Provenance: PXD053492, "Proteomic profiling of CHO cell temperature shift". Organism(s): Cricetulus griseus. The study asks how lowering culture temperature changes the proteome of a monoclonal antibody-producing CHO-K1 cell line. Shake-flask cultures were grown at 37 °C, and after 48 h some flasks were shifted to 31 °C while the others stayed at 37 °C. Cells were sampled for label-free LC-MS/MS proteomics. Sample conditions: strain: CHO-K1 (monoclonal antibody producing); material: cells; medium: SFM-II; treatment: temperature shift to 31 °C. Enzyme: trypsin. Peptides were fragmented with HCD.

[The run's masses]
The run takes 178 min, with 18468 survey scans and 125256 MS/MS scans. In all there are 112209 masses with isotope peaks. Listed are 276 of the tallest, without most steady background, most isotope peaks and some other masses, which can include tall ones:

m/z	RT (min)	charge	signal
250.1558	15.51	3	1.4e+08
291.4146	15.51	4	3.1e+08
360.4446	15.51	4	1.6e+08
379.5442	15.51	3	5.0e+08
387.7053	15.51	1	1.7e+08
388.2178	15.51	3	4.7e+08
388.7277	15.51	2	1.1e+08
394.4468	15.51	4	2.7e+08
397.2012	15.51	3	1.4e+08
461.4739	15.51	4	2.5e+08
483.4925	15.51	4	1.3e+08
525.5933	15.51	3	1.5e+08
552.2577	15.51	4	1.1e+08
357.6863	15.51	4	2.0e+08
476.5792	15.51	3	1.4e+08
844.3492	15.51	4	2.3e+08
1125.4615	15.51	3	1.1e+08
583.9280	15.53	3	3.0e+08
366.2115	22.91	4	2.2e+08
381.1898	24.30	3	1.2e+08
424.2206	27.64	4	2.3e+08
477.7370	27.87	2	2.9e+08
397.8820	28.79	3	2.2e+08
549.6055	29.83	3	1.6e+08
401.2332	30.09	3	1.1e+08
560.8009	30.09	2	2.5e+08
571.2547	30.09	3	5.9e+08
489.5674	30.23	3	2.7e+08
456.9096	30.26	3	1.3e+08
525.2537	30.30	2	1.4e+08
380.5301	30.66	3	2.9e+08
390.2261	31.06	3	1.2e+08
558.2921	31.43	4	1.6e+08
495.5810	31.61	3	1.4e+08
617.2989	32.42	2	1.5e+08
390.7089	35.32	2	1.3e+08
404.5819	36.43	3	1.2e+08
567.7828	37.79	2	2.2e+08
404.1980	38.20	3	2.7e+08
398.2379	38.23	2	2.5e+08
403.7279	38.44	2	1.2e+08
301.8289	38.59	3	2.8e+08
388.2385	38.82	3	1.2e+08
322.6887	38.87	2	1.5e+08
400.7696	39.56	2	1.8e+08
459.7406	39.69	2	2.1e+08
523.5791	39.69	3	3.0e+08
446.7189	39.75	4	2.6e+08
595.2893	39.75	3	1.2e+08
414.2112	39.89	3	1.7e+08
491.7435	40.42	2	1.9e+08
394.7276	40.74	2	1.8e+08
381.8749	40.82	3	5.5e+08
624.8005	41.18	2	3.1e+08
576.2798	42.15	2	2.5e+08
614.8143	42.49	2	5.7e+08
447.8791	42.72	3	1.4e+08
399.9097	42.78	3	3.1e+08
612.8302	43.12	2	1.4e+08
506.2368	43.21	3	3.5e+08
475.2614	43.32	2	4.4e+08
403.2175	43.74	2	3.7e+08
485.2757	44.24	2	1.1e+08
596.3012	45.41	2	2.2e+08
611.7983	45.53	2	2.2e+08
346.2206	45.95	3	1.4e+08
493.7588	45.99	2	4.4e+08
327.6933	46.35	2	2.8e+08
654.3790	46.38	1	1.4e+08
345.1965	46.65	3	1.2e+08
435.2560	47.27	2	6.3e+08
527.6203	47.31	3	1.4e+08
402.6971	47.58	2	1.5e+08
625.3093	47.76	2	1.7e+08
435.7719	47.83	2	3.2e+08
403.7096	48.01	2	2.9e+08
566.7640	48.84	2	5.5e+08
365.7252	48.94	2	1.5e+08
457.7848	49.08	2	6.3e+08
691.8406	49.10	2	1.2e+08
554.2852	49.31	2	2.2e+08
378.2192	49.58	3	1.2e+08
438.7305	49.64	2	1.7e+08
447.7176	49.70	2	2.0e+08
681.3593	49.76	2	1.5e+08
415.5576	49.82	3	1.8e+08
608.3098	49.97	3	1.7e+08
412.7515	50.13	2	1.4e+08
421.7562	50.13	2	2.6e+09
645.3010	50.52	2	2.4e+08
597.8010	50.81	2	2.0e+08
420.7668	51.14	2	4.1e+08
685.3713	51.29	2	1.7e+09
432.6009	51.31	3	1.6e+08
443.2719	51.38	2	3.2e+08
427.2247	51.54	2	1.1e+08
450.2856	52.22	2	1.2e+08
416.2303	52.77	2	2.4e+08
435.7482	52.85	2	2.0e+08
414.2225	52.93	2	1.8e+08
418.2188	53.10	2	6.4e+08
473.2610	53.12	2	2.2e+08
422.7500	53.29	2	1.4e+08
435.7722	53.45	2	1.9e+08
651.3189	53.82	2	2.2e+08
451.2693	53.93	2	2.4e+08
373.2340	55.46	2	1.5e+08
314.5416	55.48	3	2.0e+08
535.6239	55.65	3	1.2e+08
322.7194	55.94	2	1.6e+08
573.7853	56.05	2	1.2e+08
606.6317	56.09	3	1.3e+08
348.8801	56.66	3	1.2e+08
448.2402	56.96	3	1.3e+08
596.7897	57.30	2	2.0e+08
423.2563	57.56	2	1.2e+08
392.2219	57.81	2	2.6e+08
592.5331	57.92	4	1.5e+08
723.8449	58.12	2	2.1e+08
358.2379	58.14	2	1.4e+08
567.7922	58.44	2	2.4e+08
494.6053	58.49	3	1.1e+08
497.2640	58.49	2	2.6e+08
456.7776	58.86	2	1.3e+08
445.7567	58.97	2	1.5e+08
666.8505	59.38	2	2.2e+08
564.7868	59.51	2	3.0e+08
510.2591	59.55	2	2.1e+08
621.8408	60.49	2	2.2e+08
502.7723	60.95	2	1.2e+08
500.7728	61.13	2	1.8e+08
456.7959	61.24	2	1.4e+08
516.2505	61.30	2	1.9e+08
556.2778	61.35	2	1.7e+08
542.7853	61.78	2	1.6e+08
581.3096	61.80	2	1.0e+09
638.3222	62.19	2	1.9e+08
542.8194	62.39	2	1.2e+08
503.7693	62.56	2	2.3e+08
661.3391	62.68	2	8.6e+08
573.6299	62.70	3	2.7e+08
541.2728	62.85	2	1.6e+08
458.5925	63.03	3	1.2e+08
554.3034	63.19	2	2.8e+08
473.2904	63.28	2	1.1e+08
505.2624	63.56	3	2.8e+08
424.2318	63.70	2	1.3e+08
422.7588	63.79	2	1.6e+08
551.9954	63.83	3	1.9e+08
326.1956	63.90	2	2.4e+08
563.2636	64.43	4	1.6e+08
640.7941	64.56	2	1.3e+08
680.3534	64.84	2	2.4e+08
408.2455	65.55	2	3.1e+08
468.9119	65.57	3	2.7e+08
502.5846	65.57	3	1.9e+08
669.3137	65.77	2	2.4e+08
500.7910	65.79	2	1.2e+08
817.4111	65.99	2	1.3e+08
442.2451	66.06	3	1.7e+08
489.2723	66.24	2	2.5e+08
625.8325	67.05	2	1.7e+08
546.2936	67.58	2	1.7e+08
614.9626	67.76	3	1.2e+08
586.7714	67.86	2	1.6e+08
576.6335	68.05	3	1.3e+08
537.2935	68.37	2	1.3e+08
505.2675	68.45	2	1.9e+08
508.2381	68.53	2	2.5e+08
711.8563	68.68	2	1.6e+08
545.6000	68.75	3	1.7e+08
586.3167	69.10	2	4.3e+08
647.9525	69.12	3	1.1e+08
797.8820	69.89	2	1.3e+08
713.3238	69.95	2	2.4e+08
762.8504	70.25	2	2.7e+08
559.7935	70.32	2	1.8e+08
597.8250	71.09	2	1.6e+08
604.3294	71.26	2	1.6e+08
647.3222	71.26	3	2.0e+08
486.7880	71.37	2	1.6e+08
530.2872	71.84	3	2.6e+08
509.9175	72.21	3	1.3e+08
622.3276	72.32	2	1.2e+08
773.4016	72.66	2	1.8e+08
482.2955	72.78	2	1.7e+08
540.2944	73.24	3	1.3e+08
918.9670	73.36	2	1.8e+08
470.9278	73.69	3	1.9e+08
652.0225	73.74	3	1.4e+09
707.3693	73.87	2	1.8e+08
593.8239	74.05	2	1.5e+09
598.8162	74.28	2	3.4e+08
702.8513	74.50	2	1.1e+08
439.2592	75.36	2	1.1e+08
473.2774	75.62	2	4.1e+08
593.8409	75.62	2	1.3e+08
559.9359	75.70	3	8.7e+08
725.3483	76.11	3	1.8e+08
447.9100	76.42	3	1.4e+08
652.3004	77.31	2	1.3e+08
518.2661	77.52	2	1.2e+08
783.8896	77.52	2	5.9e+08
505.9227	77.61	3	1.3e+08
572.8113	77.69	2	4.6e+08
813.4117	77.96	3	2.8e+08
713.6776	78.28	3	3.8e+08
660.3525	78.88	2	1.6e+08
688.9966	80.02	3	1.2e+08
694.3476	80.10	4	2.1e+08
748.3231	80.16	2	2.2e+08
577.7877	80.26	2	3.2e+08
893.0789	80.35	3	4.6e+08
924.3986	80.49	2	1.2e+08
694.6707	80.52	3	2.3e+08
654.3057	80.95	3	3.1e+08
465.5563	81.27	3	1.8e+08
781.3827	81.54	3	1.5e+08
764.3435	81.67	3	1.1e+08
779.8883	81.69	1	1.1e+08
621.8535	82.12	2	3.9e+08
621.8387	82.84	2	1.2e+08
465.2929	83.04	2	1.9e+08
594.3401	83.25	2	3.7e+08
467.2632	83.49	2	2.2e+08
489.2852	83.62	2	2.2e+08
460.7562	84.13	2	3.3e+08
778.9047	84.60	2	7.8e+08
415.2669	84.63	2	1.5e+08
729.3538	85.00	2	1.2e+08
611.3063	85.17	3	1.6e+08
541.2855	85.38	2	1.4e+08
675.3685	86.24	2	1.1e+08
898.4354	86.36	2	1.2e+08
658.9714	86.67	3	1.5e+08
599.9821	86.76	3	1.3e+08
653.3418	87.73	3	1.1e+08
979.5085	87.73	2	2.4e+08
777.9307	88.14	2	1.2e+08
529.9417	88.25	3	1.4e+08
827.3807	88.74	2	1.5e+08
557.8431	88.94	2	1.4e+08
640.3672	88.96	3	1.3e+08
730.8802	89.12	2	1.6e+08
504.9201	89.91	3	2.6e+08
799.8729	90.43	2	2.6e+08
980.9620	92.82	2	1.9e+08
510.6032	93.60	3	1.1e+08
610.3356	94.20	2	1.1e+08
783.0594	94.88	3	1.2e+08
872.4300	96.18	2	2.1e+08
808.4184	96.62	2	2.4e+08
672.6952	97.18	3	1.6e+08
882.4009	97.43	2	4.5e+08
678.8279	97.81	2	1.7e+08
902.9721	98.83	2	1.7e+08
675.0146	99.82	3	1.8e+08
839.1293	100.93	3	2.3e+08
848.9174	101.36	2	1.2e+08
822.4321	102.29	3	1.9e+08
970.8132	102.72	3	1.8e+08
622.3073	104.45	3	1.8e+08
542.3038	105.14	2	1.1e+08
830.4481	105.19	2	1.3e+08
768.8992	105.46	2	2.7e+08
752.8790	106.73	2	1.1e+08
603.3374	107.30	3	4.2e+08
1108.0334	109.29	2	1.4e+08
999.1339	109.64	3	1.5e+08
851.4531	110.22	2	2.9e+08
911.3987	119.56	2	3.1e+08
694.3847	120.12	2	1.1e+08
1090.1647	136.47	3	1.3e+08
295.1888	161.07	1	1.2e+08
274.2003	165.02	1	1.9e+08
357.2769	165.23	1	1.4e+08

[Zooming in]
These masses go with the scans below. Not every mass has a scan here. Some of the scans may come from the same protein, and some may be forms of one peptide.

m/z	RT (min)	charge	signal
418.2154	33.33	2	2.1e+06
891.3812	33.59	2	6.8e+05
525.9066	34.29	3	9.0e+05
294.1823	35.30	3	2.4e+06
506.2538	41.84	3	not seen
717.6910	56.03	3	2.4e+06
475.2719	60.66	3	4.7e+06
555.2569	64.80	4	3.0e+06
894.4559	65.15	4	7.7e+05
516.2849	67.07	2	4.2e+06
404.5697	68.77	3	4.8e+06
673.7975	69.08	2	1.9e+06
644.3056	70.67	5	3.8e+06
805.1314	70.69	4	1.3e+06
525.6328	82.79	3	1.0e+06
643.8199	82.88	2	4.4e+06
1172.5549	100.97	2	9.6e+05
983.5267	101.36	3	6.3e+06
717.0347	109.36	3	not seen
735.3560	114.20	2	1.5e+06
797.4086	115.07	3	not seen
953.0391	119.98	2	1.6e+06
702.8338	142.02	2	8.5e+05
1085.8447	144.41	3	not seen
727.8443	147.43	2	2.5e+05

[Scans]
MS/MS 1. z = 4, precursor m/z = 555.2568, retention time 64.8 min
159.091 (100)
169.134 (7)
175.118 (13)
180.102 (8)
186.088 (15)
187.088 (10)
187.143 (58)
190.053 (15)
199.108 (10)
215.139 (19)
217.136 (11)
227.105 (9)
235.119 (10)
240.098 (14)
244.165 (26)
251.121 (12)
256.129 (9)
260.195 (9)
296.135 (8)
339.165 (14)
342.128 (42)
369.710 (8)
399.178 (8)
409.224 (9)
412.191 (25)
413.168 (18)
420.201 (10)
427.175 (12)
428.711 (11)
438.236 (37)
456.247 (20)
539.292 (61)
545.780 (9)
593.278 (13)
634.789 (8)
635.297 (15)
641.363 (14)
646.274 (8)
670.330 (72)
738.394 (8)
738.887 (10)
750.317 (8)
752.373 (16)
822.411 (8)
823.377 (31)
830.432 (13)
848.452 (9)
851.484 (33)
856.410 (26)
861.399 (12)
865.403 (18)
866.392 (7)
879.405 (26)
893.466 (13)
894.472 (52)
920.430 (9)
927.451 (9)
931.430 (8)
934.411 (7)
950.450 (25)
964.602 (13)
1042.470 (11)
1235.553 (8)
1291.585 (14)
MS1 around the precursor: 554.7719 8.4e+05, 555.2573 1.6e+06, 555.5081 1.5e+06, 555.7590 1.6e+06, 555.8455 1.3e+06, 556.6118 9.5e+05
Interpreted peaks: 159.091 (imm. W), 670.330 (y6+), 539.292 (y5+), 342.128 (int. PED), 244.165 (y2+), 856.410 (y7+), 879.405 (b9+), 950.450 (b10+), 413.168 (int. APED), 186.088 (b3+), 1291.585 (b13+), 593.278 (int. PHTWA), 427.175 (int. MGTH), 861.399 (b9-H2O+), 1042.470 (y9+), 428.711 (y7++), 420.201 (y7-NH3++), 927.451 (y8+), 634.789 (y11++), 296.135 (int. GTH)
Call: AGGATPHTWAPEDAWMGTHPK 90%
From: tRNA-splicing endonuclease subunit SEN15 (LOC113835578, A0A3L7HQM1)

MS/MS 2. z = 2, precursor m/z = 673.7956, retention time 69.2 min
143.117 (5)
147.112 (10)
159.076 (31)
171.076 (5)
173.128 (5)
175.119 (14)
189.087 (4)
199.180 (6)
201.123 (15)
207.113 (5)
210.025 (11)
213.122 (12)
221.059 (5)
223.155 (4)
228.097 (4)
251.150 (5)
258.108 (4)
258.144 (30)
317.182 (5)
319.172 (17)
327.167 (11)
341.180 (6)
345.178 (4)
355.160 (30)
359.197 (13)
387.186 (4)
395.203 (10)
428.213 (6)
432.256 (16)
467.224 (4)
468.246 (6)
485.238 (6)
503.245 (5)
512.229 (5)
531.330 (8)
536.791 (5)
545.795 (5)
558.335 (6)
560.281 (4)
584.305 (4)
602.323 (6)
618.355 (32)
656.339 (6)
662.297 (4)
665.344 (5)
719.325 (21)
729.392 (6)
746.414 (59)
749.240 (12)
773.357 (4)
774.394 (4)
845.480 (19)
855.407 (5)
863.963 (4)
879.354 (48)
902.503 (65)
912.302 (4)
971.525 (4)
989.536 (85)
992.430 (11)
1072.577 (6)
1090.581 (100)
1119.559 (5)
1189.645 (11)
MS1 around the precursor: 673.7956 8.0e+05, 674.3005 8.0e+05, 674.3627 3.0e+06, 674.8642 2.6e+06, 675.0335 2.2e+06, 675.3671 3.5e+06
Interpreted peaks: 879.354 (y8+), 355.160 (b4+), 719.325 (y7+), 175.119 (y1+), 992.430 (y9+), 327.167 (a4+), 468.246 (b5+), 662.297 (y6+)
Call: SN[Ammonia-loss]GLIC[Carbamidomethyl]GGNGVC[Carbamidomethyl]R 35%
From: Integrin beta (Itgb1, G3HZ55), if the peptide is right

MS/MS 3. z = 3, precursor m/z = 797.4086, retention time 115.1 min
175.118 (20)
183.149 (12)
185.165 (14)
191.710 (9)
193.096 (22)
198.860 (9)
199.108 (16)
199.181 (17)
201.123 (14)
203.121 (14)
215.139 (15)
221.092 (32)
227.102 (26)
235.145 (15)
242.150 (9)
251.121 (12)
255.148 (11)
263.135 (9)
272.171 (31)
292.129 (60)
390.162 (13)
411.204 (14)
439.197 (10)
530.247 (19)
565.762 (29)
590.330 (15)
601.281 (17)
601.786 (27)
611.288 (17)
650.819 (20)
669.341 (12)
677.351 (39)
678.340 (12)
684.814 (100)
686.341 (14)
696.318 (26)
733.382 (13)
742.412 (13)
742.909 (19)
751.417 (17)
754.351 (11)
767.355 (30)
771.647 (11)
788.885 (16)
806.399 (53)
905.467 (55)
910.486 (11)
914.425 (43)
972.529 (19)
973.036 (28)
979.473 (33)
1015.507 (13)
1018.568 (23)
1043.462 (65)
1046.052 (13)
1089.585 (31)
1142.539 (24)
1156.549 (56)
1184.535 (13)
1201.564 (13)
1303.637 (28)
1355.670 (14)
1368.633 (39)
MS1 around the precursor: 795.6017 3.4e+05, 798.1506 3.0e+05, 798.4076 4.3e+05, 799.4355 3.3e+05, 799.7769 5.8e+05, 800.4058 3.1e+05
Interpreted peaks: 905.467 (y8+), 806.399 (y7+), 677.351 (y6+), 1089.585 (y10+), 1018.568 (y9+), 175.118 (y1+), 742.909 (y15-NH3++ iso1), 590.330 (y5+), 742.412 (y15-NH3++), 1184.535 (b13-NH3+), 1201.564 (b13+)
Call: GM[Oxidation]GSGQLQNLGAAVAIVESSNTIR selected as M+1 90%
From: Copper chaperone for superoxide dismutase (Ccs, G3I4K4)

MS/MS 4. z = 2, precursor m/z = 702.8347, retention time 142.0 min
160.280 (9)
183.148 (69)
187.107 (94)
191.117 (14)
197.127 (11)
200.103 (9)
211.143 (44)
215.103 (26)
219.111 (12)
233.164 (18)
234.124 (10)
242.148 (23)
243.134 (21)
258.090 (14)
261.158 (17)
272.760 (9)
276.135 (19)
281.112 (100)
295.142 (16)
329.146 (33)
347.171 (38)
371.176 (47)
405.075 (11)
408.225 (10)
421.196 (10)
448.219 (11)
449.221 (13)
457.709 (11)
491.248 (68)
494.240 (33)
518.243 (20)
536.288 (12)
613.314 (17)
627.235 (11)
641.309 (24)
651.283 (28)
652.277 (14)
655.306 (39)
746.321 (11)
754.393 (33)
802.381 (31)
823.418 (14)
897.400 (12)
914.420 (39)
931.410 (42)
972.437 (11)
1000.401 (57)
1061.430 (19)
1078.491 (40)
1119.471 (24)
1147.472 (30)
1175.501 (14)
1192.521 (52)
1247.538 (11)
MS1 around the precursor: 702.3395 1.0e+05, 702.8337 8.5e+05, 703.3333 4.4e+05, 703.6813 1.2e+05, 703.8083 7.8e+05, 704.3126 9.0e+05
Interpreted peaks: 281.112 (y2+), 491.248 (y4+), 371.176 (int. LC[Carbamidomethyl]P), 914.420 (b7+), 347.171 (b3+), 754.393 (b6+), 494.240 (b4+), 651.283 (y5+), 641.309 (b5+), 518.243 (int. FLC[Carbamidomethyl]P), 613.314 (a5+), 191.117 (a2+), 536.288 (int. QFFL), 219.111 (b2+), 897.400 (b7-NH3+), 408.225 (int. FFL)
Call: FAQFFLC[Carbamidomethyl]PLFD 99%
From: Insulin-degrading enzyme (Ide, A0A9J7JGJ6)

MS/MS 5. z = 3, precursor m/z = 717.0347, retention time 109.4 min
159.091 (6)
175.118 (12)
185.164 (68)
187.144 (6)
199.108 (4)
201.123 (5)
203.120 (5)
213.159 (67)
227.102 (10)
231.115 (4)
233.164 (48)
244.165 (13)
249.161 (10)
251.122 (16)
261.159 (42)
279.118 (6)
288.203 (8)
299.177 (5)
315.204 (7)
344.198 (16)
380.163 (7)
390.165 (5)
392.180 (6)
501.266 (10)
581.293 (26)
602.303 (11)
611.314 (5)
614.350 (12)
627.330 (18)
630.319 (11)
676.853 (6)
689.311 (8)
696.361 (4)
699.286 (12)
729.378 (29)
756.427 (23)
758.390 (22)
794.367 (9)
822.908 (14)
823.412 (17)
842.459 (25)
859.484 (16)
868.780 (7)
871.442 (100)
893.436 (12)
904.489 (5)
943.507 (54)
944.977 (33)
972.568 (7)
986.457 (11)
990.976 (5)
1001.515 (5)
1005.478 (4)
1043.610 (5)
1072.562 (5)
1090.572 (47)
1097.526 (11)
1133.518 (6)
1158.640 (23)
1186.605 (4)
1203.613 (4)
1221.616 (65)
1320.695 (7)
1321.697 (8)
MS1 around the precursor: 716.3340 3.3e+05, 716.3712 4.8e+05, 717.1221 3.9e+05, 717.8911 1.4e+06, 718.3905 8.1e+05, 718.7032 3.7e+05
Interpreted peaks: 871.442 (y7+), 233.164 (a2+), 261.159 (b2+), 944.977 (y15++), 581.293 (y14+++), 756.427 (y6+), 758.390 (y12++), 627.330 (y10++), 823.412 (y13++ iso1), 822.908 (y13++), 175.118 (y1+), 630.319 (y15+++), 288.203 (y2+), 392.180 (int. EYV), 676.853 (y11++), 1001.515 (y16++), 390.165 (int. PEY)
Call: FLFPEYVPERDPEELLR 99%
From: Nitric oxide associated 1 (A0A8C2MNI6)
Looks chimeric with: IVMFTIDIGEAPK, charge 2, m/z 717.39; its peaks: 213.159 (b2+), 244.165 (y2+), 315.204 (y3+), 344.198 (b3+), 501.266 (y5+), 614.350 (y6+), 729.378 (y7+), 842.459 (y8+), 943.507 (y9+), 1090.572 (y10+), 1221.616 (y11+)

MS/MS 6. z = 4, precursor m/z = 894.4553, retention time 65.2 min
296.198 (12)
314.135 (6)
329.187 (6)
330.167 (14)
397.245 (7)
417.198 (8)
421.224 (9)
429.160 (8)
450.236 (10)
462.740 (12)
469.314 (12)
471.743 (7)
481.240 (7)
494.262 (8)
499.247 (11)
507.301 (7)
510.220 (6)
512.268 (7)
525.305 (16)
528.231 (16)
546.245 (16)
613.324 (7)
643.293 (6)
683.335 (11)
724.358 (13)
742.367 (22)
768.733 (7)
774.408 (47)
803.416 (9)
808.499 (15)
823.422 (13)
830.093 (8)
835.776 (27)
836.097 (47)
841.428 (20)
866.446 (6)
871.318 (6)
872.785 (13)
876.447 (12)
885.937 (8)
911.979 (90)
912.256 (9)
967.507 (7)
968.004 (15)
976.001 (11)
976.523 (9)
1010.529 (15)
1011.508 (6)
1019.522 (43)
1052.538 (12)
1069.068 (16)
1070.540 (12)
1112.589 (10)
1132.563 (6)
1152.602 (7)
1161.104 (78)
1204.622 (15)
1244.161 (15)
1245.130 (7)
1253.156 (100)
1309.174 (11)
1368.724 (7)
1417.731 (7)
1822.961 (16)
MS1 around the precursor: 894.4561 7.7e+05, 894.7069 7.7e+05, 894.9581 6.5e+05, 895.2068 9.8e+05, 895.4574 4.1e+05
Interpreted peaks: 1253.156 (y24++), 911.979 (y17++), 1161.104 (y22++), 774.408 (y22+++), 1019.522 (y19++), 835.776 (y24+++), 742.367 (b7+), 841.428 (b8+), 525.305 (int. PVVTQ), 528.231 (b5-H2O+), 546.245 (b5+), 1822.961 (y17+), 1069.068 (y20++), 1244.161 (y24-H2O++), 808.499 (y7+), 1204.622 (y23++), 1010.529 (y29+++), 968.004 (y18-NH3++ iso1), 330.167 (b3+), 823.422 (b8-H2O+), 724.358 (b7-H2O+), 1052.538 (b10-H2O+), 469.314 (y4+), 1070.540 (b10+), 296.198 (int. PVV), 976.001 (y18++), 1112.589 (y21++), 803.416 (y23+++), 417.198 (b4+), 967.507 (y18-NH3++), 1152.602 (y22-NH3++), 397.245 (int. PVVT), 314.135 (int. SEP), 643.293 (b6+)
Call: TEVSEPVVTQPSPSVSQPSASQSEEKAPELPKPK 90%
From: AN1-type zinc finger protein 5 (Zfand5, G3IGW8)

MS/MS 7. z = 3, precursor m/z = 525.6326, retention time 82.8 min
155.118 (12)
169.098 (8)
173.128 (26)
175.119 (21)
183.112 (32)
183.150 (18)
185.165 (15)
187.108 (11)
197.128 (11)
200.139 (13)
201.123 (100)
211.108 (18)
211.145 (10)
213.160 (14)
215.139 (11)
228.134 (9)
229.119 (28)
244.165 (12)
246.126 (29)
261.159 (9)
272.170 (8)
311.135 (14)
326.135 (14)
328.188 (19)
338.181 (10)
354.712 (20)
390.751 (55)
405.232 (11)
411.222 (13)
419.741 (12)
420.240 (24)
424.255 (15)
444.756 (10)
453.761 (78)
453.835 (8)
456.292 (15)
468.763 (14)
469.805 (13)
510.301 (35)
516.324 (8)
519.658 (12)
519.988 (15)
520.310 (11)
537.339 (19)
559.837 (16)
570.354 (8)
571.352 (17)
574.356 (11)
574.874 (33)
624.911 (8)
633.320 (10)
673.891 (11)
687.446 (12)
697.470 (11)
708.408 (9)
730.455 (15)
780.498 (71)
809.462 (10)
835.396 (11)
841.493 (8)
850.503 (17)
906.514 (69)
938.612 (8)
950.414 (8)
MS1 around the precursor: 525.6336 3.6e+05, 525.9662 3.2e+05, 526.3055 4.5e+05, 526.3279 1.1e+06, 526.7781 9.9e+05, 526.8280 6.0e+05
Interpreted peaks: 201.123 (a2+), 453.761 (y8++), 906.514 (y8+), 510.301 (y9++), 229.119 (b2+), 175.119 (y1+), 354.712 (y6++), 328.188 (int. VDI), 211.108 (b2-H2O+), 571.352 (y5+), 559.837 (y10++), 326.135 (b3-H2O+), 405.232 (y7++), 673.891 (y12++), 444.756 (y8-H2O++), 338.181 (int. HSI), 809.462 (y7+), 708.408 (y6+), 272.170 (y2+)
Call: EVDIVLPTHSIVPR 99%
From: Nitric oxide associated 1 (A0A8C2MNI6)

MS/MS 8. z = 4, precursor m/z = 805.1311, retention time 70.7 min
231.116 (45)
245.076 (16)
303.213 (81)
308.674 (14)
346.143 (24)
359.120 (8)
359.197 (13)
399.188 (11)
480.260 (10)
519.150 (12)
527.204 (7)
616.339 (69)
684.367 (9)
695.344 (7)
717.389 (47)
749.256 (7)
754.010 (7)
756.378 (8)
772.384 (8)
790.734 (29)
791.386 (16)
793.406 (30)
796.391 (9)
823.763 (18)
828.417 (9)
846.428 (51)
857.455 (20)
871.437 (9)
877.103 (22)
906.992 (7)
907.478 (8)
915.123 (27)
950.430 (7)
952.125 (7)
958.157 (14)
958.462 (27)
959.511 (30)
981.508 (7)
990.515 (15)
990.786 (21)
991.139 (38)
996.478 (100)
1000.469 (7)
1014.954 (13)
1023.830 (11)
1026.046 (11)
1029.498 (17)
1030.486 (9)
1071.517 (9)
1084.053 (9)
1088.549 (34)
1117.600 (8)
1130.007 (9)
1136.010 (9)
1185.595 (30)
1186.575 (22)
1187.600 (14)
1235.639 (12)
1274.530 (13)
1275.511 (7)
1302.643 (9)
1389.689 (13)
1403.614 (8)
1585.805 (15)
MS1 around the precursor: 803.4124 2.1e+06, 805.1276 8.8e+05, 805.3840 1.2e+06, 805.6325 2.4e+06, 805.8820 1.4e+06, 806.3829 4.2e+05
Interpreted peaks: 996.478 (y26+++), 303.213 (y2+), 616.339 (y5+), 846.428 (y7+), 717.389 (y6+), 231.116 (b2+), 1088.549 (y9+), 793.406 (y14++), 959.511 (y8+), 1185.595 (y21++), 790.734 (y21+++), 915.123 (y24+++), 346.143 (b3+), 877.103 (y23+++), 857.455 (y15++), 823.763 (y22+++), 1029.498 (y27+++), 245.076 (int. DE), 1585.805 (y14+), 308.674 (y5++), 359.197 (y6++), 1389.689 (y12+), 519.150 (int. DENC[Carbamidomethyl]), 1026.046 (y18++), 399.188 (int. PVSD), 480.260 (y8++), 1130.007 (b20++), 1302.643 (y11+), 828.417 (y7-H2O+), 684.367 (y18+++), 1071.517 (y9-NH3+), 359.120 (int. DEN), 695.344 (y12++), 906.992 (y16++), 749.256 (b6+)
Call: MVDENC[Carbamidomethyl]VGFDHTVKPVSDVELETPTDKR 99%
From: Multifunctional protein CAD (I79_002575, G3GXT2)

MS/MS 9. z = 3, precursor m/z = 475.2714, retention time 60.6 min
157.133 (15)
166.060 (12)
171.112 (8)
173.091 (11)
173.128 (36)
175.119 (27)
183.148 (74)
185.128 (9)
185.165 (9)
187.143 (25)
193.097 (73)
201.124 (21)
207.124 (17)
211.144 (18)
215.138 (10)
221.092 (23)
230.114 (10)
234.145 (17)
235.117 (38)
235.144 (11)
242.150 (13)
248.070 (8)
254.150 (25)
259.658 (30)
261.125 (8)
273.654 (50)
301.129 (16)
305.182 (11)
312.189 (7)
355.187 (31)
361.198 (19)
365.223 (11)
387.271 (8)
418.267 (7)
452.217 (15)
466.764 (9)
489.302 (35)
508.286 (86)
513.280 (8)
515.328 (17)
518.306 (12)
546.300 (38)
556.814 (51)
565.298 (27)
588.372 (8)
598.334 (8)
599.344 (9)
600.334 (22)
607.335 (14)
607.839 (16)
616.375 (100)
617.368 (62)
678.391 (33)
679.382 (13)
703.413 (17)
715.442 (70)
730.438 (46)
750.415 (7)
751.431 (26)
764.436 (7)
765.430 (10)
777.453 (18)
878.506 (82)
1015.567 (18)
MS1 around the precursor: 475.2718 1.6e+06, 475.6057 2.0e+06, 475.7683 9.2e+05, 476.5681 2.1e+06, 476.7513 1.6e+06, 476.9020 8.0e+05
Interpreted peaks: 616.375 (y5+), 508.286 (y8++), 878.506 (y7+), 183.148 (a2+), 715.442 (y6+), 556.814 (y9++), 273.654 (b5++), 235.117 (int. PH), 546.300 (b5+), 173.128 (int. VT-CO), 355.187 (b6++), 175.119 (y1+), 187.143 (int. IT-CO), 201.124 (int. VT), 1015.567 (y8+), 211.144 (b2+), 207.124 (int. PH-CO), 515.328 (y4+), 607.839 (y10++ iso1), 301.129 (int. HY), 607.335 (y10++), 518.306 (a5+), 230.114 (int. TQ), 215.138 (int. IT), 599.344 (y5-NH3+), 598.334 (y10-H2O++), 387.271 (y3+), 312.189 (b3+)
Call: PITPHYVTQVIR 99%
From: Multifunctional protein CAD (I79_002575, G3GXT2)

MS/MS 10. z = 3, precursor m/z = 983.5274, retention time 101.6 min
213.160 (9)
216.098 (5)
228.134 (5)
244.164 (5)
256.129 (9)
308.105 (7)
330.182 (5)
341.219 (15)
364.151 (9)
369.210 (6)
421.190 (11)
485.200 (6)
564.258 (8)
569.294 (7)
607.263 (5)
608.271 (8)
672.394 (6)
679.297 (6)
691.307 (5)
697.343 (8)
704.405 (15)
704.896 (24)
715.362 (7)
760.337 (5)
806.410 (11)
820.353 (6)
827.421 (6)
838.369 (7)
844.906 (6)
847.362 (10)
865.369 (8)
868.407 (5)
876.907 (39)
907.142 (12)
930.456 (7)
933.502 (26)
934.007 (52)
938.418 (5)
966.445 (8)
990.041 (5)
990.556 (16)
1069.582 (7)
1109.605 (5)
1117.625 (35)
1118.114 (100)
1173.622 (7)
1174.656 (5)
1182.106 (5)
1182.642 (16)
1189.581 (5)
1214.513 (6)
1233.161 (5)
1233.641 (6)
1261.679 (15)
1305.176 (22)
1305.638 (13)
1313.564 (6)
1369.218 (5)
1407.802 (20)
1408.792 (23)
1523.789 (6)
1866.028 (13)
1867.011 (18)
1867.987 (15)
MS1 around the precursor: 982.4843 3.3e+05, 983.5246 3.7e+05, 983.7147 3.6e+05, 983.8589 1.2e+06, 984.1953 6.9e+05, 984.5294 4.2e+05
Interpreted peaks: 934.007 (y17++ iso1), 1117.625 (y21++), 933.502 (y17++), 1407.802 (y13+), 341.219 (b3+), 704.405 (y13++), 1866.028 (y17+), 256.129 (int. PSA), 213.160 (b2+), 697.343 (b7-H2O+), 1173.622 (y22-NH3++), 569.294 (b6-NH3+), 715.362 (b7+), 1523.789 (b15-H2O+), 672.394 (y6+), 990.041 (y18++)
Call: LVQSGTEPSALPFVDPNSRPLAPEVSIK 90%
From: Multifunctional protein CAD (I79_002575, G3GXT2)

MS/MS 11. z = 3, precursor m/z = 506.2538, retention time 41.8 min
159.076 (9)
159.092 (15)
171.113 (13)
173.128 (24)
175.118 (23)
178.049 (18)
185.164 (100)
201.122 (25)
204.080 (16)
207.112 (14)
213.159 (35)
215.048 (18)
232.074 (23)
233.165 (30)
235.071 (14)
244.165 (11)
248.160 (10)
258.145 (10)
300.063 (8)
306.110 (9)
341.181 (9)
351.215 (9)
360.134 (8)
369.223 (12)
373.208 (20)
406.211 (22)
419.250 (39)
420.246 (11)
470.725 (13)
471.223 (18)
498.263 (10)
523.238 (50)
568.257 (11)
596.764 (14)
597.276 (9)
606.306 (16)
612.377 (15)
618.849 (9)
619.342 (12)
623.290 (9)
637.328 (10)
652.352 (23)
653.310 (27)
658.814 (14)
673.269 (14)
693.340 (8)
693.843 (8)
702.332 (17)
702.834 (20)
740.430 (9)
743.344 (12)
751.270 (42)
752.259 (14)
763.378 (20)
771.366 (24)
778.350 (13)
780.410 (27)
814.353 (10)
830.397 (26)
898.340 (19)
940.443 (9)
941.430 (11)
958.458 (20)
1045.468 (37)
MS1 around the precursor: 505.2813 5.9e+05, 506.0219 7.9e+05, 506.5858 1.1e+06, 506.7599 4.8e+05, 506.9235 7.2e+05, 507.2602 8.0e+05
Interpreted peaks: 523.238 (y9++), 1045.468 (y9+), 201.122 (b2+), 173.128 (a2+), 373.208 (y3+), 702.834 (y13++ iso1), 702.332 (y13++), 658.814 (y12++), 244.165 (a3+), 258.145 (y2-H2O+), 341.181 (b4-H2O+), 623.290 (y11++)
Call: LSASLPGSC[Carbamidomethyl]RDPEK 90%
From: E3 ubiquitin-protein ligase RNF31 (Rnf31, G3HDE2)

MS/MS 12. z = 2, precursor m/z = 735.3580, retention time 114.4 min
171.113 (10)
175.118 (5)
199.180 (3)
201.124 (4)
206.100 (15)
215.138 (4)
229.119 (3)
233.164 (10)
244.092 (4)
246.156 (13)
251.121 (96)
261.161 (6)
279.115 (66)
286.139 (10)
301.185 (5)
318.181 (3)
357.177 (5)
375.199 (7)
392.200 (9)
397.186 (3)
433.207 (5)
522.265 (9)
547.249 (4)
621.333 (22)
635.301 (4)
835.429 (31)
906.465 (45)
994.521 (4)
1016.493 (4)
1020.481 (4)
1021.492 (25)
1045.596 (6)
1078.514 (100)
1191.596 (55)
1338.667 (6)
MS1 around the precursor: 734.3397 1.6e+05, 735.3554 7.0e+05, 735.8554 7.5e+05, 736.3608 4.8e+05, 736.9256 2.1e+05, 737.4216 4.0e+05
Interpreted peaks: 1078.514 (y10+), 251.121 (a2+), 279.115 (b2+), 1191.596 (y11+), 906.465 (y8+), 835.429 (y7+), 1021.492 (y9+), 621.333 (y5+), 246.156 (y2+), 171.113 (int. LG), 286.139 (int. LGD), 233.164 (int. FL-CO), 522.265 (y4+), 392.200 (b3+), 375.199 (y3+), 1338.667 (y12+), 261.161 (int. FL), 175.118 (y1+), 433.207 (int. FLGD), 357.177 (int. LGDA), 244.092 (int. GDA), 318.181 (int. FLG)
Call: MFLGDAVDVFEAR 99%
From: Nucleoporin p58/p45 (Nup58, G3H8R9)

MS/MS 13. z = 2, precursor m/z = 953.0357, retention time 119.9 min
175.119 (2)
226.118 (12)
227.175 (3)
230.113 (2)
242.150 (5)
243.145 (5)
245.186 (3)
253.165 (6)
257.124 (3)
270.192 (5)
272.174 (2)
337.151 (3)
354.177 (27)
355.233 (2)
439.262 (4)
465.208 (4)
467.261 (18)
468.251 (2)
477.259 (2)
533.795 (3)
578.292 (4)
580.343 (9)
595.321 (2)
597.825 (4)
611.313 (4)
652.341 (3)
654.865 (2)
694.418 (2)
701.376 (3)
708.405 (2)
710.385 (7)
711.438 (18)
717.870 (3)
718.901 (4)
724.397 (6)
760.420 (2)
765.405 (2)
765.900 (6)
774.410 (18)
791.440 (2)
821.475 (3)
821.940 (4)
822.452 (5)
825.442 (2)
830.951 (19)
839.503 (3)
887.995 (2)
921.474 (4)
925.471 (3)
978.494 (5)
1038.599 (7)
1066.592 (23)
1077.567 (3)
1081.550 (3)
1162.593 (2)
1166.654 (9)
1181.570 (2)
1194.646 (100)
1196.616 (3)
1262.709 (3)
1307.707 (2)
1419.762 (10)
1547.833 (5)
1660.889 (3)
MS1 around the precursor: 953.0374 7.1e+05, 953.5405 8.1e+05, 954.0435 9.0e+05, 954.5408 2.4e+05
Interpreted peaks: 1194.646 (b10+), 354.177 (int. QPQ), 1066.592 (b9+), 830.951 (b14++), 711.438 (y6+), 774.410 (b13++), 467.261 (int. QIQP), 226.118 (int. QP), 1419.762 (b12+), 580.343 (int. PQQLL), 1166.654 (a10+), 1038.599 (a9+), 710.385 (b12++), 724.397 (b6+), 253.165 (b2-NH3+), 765.900 (b13-NH3++), 270.192 (b2+), 822.452 (b14-NH3++), 242.150 (int. QI), 1547.833 (b13+), 611.313 (b5+), 597.825 (b10++), 821.940 (b14-H2O++), 701.376 (b12-H2O++), 533.795 (b9++), 839.503 (y7+), 245.186 (y2+), 257.124 (int. QQ), 227.175 (y2-H2O+), 1660.889 (b14+), 825.442 (b7+), 694.418 (y6-NH3+), 355.233 (int. QLL), 765.405 (b13-H2O++), 230.113 (int. TQ), 468.251 (b8-H2O++), 477.259 (b8++), 887.995 (y15-NH3++)
Call: LRPEDITQIQPQQLLL 99%
From: Integrin beta (Itgb1, G3HZ55)

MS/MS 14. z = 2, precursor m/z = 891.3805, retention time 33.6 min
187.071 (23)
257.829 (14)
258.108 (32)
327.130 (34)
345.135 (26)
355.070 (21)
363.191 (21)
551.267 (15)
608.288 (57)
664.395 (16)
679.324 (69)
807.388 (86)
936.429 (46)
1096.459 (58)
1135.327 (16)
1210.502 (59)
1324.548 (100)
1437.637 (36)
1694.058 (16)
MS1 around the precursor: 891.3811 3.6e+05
Interpreted peaks: 1324.548 (y13+), 807.388 (y9+), 679.324 (y7+), 1210.502 (y12+), 1096.459 (y11+), 608.288 (y6+), 936.429 (y10+), 1437.637 (y14+), 327.130 (b4-H2O+), 258.108 (b3+), 345.135 (b4+), 187.071 (b2+), 363.191 (y3+), 551.267 (y5+)
Call: ADASLNNC[Carbamidomethyl]EGAAGSTSEK 99%
From: AN1-type zinc finger protein 5 (Zfand5, G3IGW8)

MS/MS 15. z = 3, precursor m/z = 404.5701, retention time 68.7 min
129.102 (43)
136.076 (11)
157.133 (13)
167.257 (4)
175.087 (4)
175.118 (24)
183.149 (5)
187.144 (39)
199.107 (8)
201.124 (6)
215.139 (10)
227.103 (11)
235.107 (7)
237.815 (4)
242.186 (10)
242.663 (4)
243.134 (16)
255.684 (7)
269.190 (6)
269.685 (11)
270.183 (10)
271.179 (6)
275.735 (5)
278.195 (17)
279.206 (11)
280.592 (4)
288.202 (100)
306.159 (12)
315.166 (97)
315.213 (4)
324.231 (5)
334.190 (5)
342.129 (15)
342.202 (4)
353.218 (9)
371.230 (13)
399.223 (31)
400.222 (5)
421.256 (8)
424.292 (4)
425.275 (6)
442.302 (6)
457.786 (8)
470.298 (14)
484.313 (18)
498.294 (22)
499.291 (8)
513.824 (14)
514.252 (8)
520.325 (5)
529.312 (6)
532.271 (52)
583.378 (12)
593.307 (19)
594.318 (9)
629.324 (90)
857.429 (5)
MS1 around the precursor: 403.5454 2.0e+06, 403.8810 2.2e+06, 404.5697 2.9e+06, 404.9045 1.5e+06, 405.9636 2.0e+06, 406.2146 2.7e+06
Interpreted peaks: 288.202 (y2+), 315.166 (y5++), 629.324 (y5+), 532.271 (y4+), 175.118 (y1+), 484.313 (b4+), 243.134 (int. LE), 342.129 (int. PED), 470.298 (int. KLEV), 371.230 (int. KLE), 583.378 (b5+), 306.159 (y5-H2O++), 227.103 (int. PE), 215.139 (int. LE-CO), 242.186 (b2+), 353.218 (int. KLE-H2O), 199.107 (int. PE-CO), 271.179 (y2-NH3+), 857.429 (y7+), 342.202 (int. LEV), 242.663 (b4++)
Call: IKLEVPEDLR 99%
From: Fragile X messenger ribonucleoprotein 1 (Fmr1, A0A9J7GL50)

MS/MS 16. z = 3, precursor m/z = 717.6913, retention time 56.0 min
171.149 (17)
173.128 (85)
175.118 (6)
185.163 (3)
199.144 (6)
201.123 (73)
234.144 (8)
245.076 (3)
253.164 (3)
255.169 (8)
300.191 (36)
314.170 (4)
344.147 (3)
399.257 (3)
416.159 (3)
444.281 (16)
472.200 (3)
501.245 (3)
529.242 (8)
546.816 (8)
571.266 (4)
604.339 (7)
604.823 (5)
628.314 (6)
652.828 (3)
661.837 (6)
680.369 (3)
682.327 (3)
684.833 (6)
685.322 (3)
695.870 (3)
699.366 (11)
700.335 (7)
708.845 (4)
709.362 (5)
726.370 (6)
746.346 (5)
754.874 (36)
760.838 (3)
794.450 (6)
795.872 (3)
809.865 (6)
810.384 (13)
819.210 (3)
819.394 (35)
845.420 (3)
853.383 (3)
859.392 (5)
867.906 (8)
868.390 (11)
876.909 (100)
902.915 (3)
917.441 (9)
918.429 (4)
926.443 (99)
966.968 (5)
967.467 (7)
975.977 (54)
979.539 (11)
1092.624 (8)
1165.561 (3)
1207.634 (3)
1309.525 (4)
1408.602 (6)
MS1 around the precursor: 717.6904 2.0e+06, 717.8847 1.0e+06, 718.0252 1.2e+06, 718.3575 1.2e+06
Interpreted peaks: 876.909 (y16++), 926.443 (y17++), 173.128 (a2+), 201.123 (b2+), 975.977 (y18++), 300.191 (b3+), 754.874 (y14++), 819.394 (y15++), 171.149 (int. VV-CO), 444.281 (y4+), 810.384 (y15-H2O++), 979.539 (y9+), 868.390 (y16-NH3++), 917.441 (y17-H2O++), 546.816 (y10++), 1092.624 (y10+), 867.906 (y16-H2O++), 234.144 (y2+), 967.467 (y18-NH3++), 199.144 (int. VV), 661.837 (y12++), 726.370 (y13++), 966.968 (y18-H2O++), 314.170 (int. VVD), 245.076 (int. DE), 399.257 (b4+), 344.147 (int. VDE)
Call: SLVVDEGEDDLGQGRHPLSK 99%
From: Copper chaperone for superoxide dismutase (Ccs, G3I4K4)

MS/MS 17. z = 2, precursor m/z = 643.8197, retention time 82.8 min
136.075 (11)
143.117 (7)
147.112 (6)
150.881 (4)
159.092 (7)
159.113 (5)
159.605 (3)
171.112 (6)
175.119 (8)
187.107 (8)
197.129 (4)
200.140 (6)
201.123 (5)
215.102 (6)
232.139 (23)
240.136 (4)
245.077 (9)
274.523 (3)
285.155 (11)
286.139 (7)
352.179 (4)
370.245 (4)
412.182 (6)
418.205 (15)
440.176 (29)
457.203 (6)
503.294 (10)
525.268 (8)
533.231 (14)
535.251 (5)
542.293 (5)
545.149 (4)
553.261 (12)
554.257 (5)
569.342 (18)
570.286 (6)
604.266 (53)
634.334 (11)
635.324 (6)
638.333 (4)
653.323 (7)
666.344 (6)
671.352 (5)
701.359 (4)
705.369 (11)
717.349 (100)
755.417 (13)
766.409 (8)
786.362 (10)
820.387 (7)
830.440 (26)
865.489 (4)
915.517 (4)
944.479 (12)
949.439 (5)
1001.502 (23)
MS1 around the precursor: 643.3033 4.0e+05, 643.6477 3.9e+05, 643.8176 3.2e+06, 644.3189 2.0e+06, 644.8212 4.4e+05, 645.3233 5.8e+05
Interpreted peaks: 717.349 (y7+), 604.266 (y6+), 440.176 (b5-NH3+), 830.440 (y8+), 1001.502 (y10+), 232.139 (y2+), 418.205 (y4+), 533.231 (y5+), 553.261 (b6-NH3+), 944.479 (y9+), 285.155 (int. LGN), 175.119 (y1+), 286.139 (b3+), 143.117 (int. LG-CO), 666.344 (b7-NH3+), 570.286 (b6+), 457.203 (b5+), 171.112 (int. LG), 542.293 (a6+)
Call: GDLGNILADADGR 99%
From: Copper chaperone for superoxide dismutase (Ccs, G3I4K4)

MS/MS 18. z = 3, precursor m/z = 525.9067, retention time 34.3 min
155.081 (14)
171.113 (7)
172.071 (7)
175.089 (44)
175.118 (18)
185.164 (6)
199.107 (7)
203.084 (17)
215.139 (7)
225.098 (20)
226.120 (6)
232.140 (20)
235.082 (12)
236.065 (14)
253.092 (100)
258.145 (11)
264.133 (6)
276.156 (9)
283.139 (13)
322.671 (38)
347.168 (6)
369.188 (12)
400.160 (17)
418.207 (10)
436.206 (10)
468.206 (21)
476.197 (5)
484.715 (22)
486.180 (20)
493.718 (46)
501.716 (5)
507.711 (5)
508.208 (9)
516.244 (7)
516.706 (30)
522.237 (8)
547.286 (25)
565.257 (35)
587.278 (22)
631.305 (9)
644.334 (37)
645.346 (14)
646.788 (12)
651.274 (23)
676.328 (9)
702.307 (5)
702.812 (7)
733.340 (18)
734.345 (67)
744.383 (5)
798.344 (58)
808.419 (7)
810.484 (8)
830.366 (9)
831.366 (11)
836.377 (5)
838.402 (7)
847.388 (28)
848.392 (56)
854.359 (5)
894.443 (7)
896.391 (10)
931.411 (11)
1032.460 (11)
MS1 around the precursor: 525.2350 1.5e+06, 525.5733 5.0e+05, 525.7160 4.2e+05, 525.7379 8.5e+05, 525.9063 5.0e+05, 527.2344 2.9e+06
Interpreted peaks: 798.344 (b8-H2O+), 322.671 (y5++), 644.334 (y5+), 565.257 (y10++), 547.286 (y4+), 587.278 (int. PQYPT), 486.180 (int. PTGDD), 155.081 (b2+), 283.139 (b3+), 646.788 (y11++), 369.188 (int. DPR), 931.411 (y8+), 258.145 (y2-H2O+), 1032.460 (y9+), 276.156 (y2+), 702.812 (y12-NH3++ iso1), 702.307 (y12-NH3++)
Call: GPQYPTGDDPRDEK selected as M+1 99%
From: Nitric oxide associated 1 (A0A8C2MNI6)

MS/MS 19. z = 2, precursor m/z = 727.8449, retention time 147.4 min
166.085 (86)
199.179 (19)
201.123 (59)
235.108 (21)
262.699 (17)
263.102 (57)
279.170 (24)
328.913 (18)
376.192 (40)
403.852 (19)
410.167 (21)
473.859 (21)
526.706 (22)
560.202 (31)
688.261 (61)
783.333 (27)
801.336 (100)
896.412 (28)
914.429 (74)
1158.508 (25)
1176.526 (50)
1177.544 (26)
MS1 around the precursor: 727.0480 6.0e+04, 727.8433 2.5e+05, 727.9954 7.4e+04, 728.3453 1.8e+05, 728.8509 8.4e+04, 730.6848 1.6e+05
Interpreted peaks: 801.336 (b8+), 166.085 (y1+), 914.429 (b9+), 688.261 (b7+), 263.102 (int. FD), 1176.526 (b11+), 376.192 (y3-H2O+), 560.202 (int. PSDME), 896.412 (b9-H2O+), 783.333 (b8-H2O+), 1158.508 (b11-H2O+), 279.170 (y2+), 235.108 (int. FD-CO), 410.167 (b5-H2O+)
Call: AGPSDMELLFDIF 90%
From: Multifunctional protein CAD (I79_002575, G3GXT2)

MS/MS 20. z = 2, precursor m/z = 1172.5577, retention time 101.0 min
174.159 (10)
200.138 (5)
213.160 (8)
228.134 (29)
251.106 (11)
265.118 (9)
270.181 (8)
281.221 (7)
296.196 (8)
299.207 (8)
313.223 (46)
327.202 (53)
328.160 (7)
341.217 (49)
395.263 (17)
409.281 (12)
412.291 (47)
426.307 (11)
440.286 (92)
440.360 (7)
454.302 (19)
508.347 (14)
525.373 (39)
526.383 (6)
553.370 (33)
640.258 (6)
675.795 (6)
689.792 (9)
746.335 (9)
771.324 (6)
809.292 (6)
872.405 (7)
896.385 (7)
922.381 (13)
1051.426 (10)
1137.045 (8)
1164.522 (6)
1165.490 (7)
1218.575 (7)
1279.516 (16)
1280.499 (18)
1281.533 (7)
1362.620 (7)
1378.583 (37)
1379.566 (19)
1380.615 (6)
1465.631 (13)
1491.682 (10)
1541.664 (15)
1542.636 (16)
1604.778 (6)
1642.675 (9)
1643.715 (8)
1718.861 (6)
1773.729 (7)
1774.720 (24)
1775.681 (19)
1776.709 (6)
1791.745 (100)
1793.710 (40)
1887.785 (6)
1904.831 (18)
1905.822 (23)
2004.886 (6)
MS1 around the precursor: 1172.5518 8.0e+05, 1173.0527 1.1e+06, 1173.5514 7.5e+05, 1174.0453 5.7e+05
Interpreted peaks: 1791.745 (y15+), 440.286 (b5+), 327.202 (int. GGIV), 341.217 (b4+), 412.291 (a5+), 313.223 (a4+), 525.373 (a6+), 553.370 (b6+), 228.134 (b3+), 1774.720 (y15-NH3+), 1905.822 (y16+ iso1), 1904.831 (y16+), 1465.631 (y12+), 251.106 (y2+), 270.181 (int. GIV), 1773.729 (y15-H2O+), 328.160 (int. NNV), 896.385 (y15++), 1887.785 (y16-NH3+), 200.138 (a3+)
Call: LGGIVLPNDGQC[Carbamidomethyl]HLENNVYTM 90%
From: Integrin beta (Itgb1, G3HZ55)

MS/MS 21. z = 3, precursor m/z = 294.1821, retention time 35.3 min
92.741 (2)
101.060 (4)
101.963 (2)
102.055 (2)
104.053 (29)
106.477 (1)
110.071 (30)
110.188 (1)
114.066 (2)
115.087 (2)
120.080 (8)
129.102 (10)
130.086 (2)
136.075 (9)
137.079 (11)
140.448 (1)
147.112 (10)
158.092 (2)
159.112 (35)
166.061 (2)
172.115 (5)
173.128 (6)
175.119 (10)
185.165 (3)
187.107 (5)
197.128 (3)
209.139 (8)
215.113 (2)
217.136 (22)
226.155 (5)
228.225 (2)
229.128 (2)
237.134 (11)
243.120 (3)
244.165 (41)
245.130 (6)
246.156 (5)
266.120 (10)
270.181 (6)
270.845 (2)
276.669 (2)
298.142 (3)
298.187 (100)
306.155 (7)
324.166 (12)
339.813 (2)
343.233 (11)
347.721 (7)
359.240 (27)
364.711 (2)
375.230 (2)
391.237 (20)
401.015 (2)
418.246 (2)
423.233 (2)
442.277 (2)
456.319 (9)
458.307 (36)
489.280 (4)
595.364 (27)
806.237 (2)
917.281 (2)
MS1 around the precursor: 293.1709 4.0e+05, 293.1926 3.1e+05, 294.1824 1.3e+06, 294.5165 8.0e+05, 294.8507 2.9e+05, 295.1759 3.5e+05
Interpreted peaks: 298.187 (y5++), 458.307 (y4+), 159.112 (a2+), 110.071 (imm. H), 595.364 (y5+), 359.240 (y3+), 391.237 (y7++), 324.166 (int. SVH), 237.134 (int. VH), 175.119 (y1+), 209.139 (int. VH-CO), 306.155 (int. SVH-H2O), 347.721 (y6++), 246.156 (y2+), 187.107 (b2+), 423.233 (b4+), 158.092 (y1-NH3+), 229.128 (y2-NH3+)
Call: VSVHVLAR 99%
From: Insulin-degrading enzyme (Ide, A0A9J7JGJ6)

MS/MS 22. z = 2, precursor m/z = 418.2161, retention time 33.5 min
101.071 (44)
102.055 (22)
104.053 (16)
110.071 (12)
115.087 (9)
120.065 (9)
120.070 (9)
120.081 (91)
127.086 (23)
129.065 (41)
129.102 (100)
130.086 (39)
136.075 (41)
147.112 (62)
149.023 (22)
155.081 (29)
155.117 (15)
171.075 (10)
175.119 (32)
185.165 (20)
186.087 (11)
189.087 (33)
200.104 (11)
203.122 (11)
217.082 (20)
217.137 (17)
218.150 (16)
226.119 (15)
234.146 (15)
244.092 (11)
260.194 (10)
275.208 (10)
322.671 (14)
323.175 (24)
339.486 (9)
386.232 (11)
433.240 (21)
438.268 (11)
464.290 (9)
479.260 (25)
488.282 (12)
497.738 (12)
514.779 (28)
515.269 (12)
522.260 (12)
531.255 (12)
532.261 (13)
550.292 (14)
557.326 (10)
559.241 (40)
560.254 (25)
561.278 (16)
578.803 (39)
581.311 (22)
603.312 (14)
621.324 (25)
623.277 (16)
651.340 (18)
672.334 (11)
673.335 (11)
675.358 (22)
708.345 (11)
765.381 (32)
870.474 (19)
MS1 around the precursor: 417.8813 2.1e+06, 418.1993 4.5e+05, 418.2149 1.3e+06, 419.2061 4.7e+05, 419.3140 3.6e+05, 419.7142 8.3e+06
Interpreted peaks: no ion series assigned
Call: unassigned

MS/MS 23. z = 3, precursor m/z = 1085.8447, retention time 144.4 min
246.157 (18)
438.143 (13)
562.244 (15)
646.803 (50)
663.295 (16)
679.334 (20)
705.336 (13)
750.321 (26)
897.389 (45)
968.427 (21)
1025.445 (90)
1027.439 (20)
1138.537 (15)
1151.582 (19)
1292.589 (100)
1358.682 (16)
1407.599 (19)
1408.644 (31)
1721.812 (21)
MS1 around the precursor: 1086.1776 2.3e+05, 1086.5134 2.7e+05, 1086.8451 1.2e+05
Interpreted peaks: 1292.589 (y12+), 1025.445 (y9+), 646.803 (y12++), 897.389 (y7+), 750.321 (y6+), 968.427 (y8+), 679.334 (b6+), 1151.582 (b10+), 246.157 (y2+), 663.295 (y5+), 1138.537 (y10+), 562.244 (b5-H2O+)
Call: SELSYVLEMVAELAGQQDPGLGAFSC[Carbamidomethyl]QEAR 90%
From: E3 ubiquitin-protein ligase RNF31 (Rnf31, G3HDE2)

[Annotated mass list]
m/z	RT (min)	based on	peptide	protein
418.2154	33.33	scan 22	unlabelled	-
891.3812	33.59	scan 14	ADASLNNC[Carbamidomethyl]EGAAGSTSEK	Zfand5
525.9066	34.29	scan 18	GPQYPTGDDPRDEK selected as M+1	Nitric oxide associated 1 (A0A8C2MNI6)
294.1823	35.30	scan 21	VSVHVLAR	Ide
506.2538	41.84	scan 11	LSASLPGSC[Carbamidomethyl]RDPEK	Rnf31
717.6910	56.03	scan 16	SLVVDEGEDDLGQGRHPLSK	Ccs
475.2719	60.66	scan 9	PITPHYVTQVIR	Multifunctional protein CAD (G3GXT2)
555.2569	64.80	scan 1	AGGATPHTWAPEDAWMGTHPK	tRNA-splicing endonuclease subunit SEN15 (A0A3L7HQM1)
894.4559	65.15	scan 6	TEVSEPVVTQPSPSVSQPSASQSEEKAPELPKPK	Zfand5
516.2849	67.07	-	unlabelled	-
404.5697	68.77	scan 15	IKLEVPEDLR	Fmr1
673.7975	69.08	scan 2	SN[Ammonia-loss]GLIC[Carbamidomethyl]GGNGVC[Carbamidomethyl]R (only a guess)	Itgb1, if the peptide is right
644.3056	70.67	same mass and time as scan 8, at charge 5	MVDENC[Carbamidomethyl]VGFDHTVKPVSDVELETPTDKR	Multifunctional protein CAD (G3GXT2)
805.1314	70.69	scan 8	MVDENC[Carbamidomethyl]VGFDHTVKPVSDVELETPTDKR	Multifunctional protein CAD (G3GXT2)
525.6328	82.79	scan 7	EVDIVLPTHSIVPR	Nitric oxide associated 1 (A0A8C2MNI6)
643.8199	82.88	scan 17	GDLGNILADADGR	Ccs
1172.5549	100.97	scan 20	LGGIVLPNDGQC[Carbamidomethyl]HLENNVYTM	Itgb1
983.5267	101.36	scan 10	LVQSGTEPSALPFVDPNSRPLAPEVSIK	Multifunctional protein CAD (G3GXT2)
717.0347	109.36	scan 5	FLFPEYVPERDPEELLR	Nitric oxide associated 1 (A0A8C2MNI6)
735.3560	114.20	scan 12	MFLGDAVDVFEAR	Nup58
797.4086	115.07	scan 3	GM[Oxidation]GSGQLQNLGAAVAIVESSNTIR selected as M+1	Ccs
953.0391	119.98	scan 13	LRPEDITQIQPQQLLL	Itgb1
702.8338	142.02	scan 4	FAQFFLC[Carbamidomethyl]PLFD	Ide
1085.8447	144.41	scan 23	SELSYVLEMVAELAGQQDPGLGAFSC[Carbamidomethyl]QEAR	Rnf31
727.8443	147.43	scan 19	AGPSDMELLFDIF	Multifunctional protein CAD (G3GXT2)

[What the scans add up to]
- Scans 3, 16 and 17: 3 peptides of Copper chaperone for superoxide dismutase (Ccs, G3I4K4). These scans cover residues 77-100, 166-178 and 197-216 of its 274 residues.
- Scans 4 and 21: 2 peptides of Insulin-degrading enzyme (Ide, A0A9J7JGJ6). These scans cover residues 166-176 and 955-962 of its 1020 residues.
- Scans 5, 7 and 18: 3 peptides of Nitric oxide associated 1 (A0A8C2MNI6). These scans cover residues 71-87, 283-296 and 513-526 of its 693 residues.
- Scans 6 and 14: 2 peptides of AN1-type zinc finger protein 5 (Zfand5, G3IGW8). These scans cover residues 69-86 and 117-150 of its 213 residues.
- Scans 8, 9, 10 and 19: 4 peptides of Multifunctional protein CAD (I79_002575, G3GXT2). These scans cover residues 138-165, 341-353, 454-465 and 782-809 of its 2225 residues.
- Scans 11 and 23: 2 peptides of E3 ubiquitin-protein ligase RNF31 (Rnf31, G3HDE2). These scans cover residues 458-471 and 519-548 of its 1065 residues.
- Scans 13 and 20: 2 peptides of Integrin beta (Itgb1, G3HZ55). These scans cover residues 106-121 and 290-310 of its 798 residues. Scan 2 may belong here too.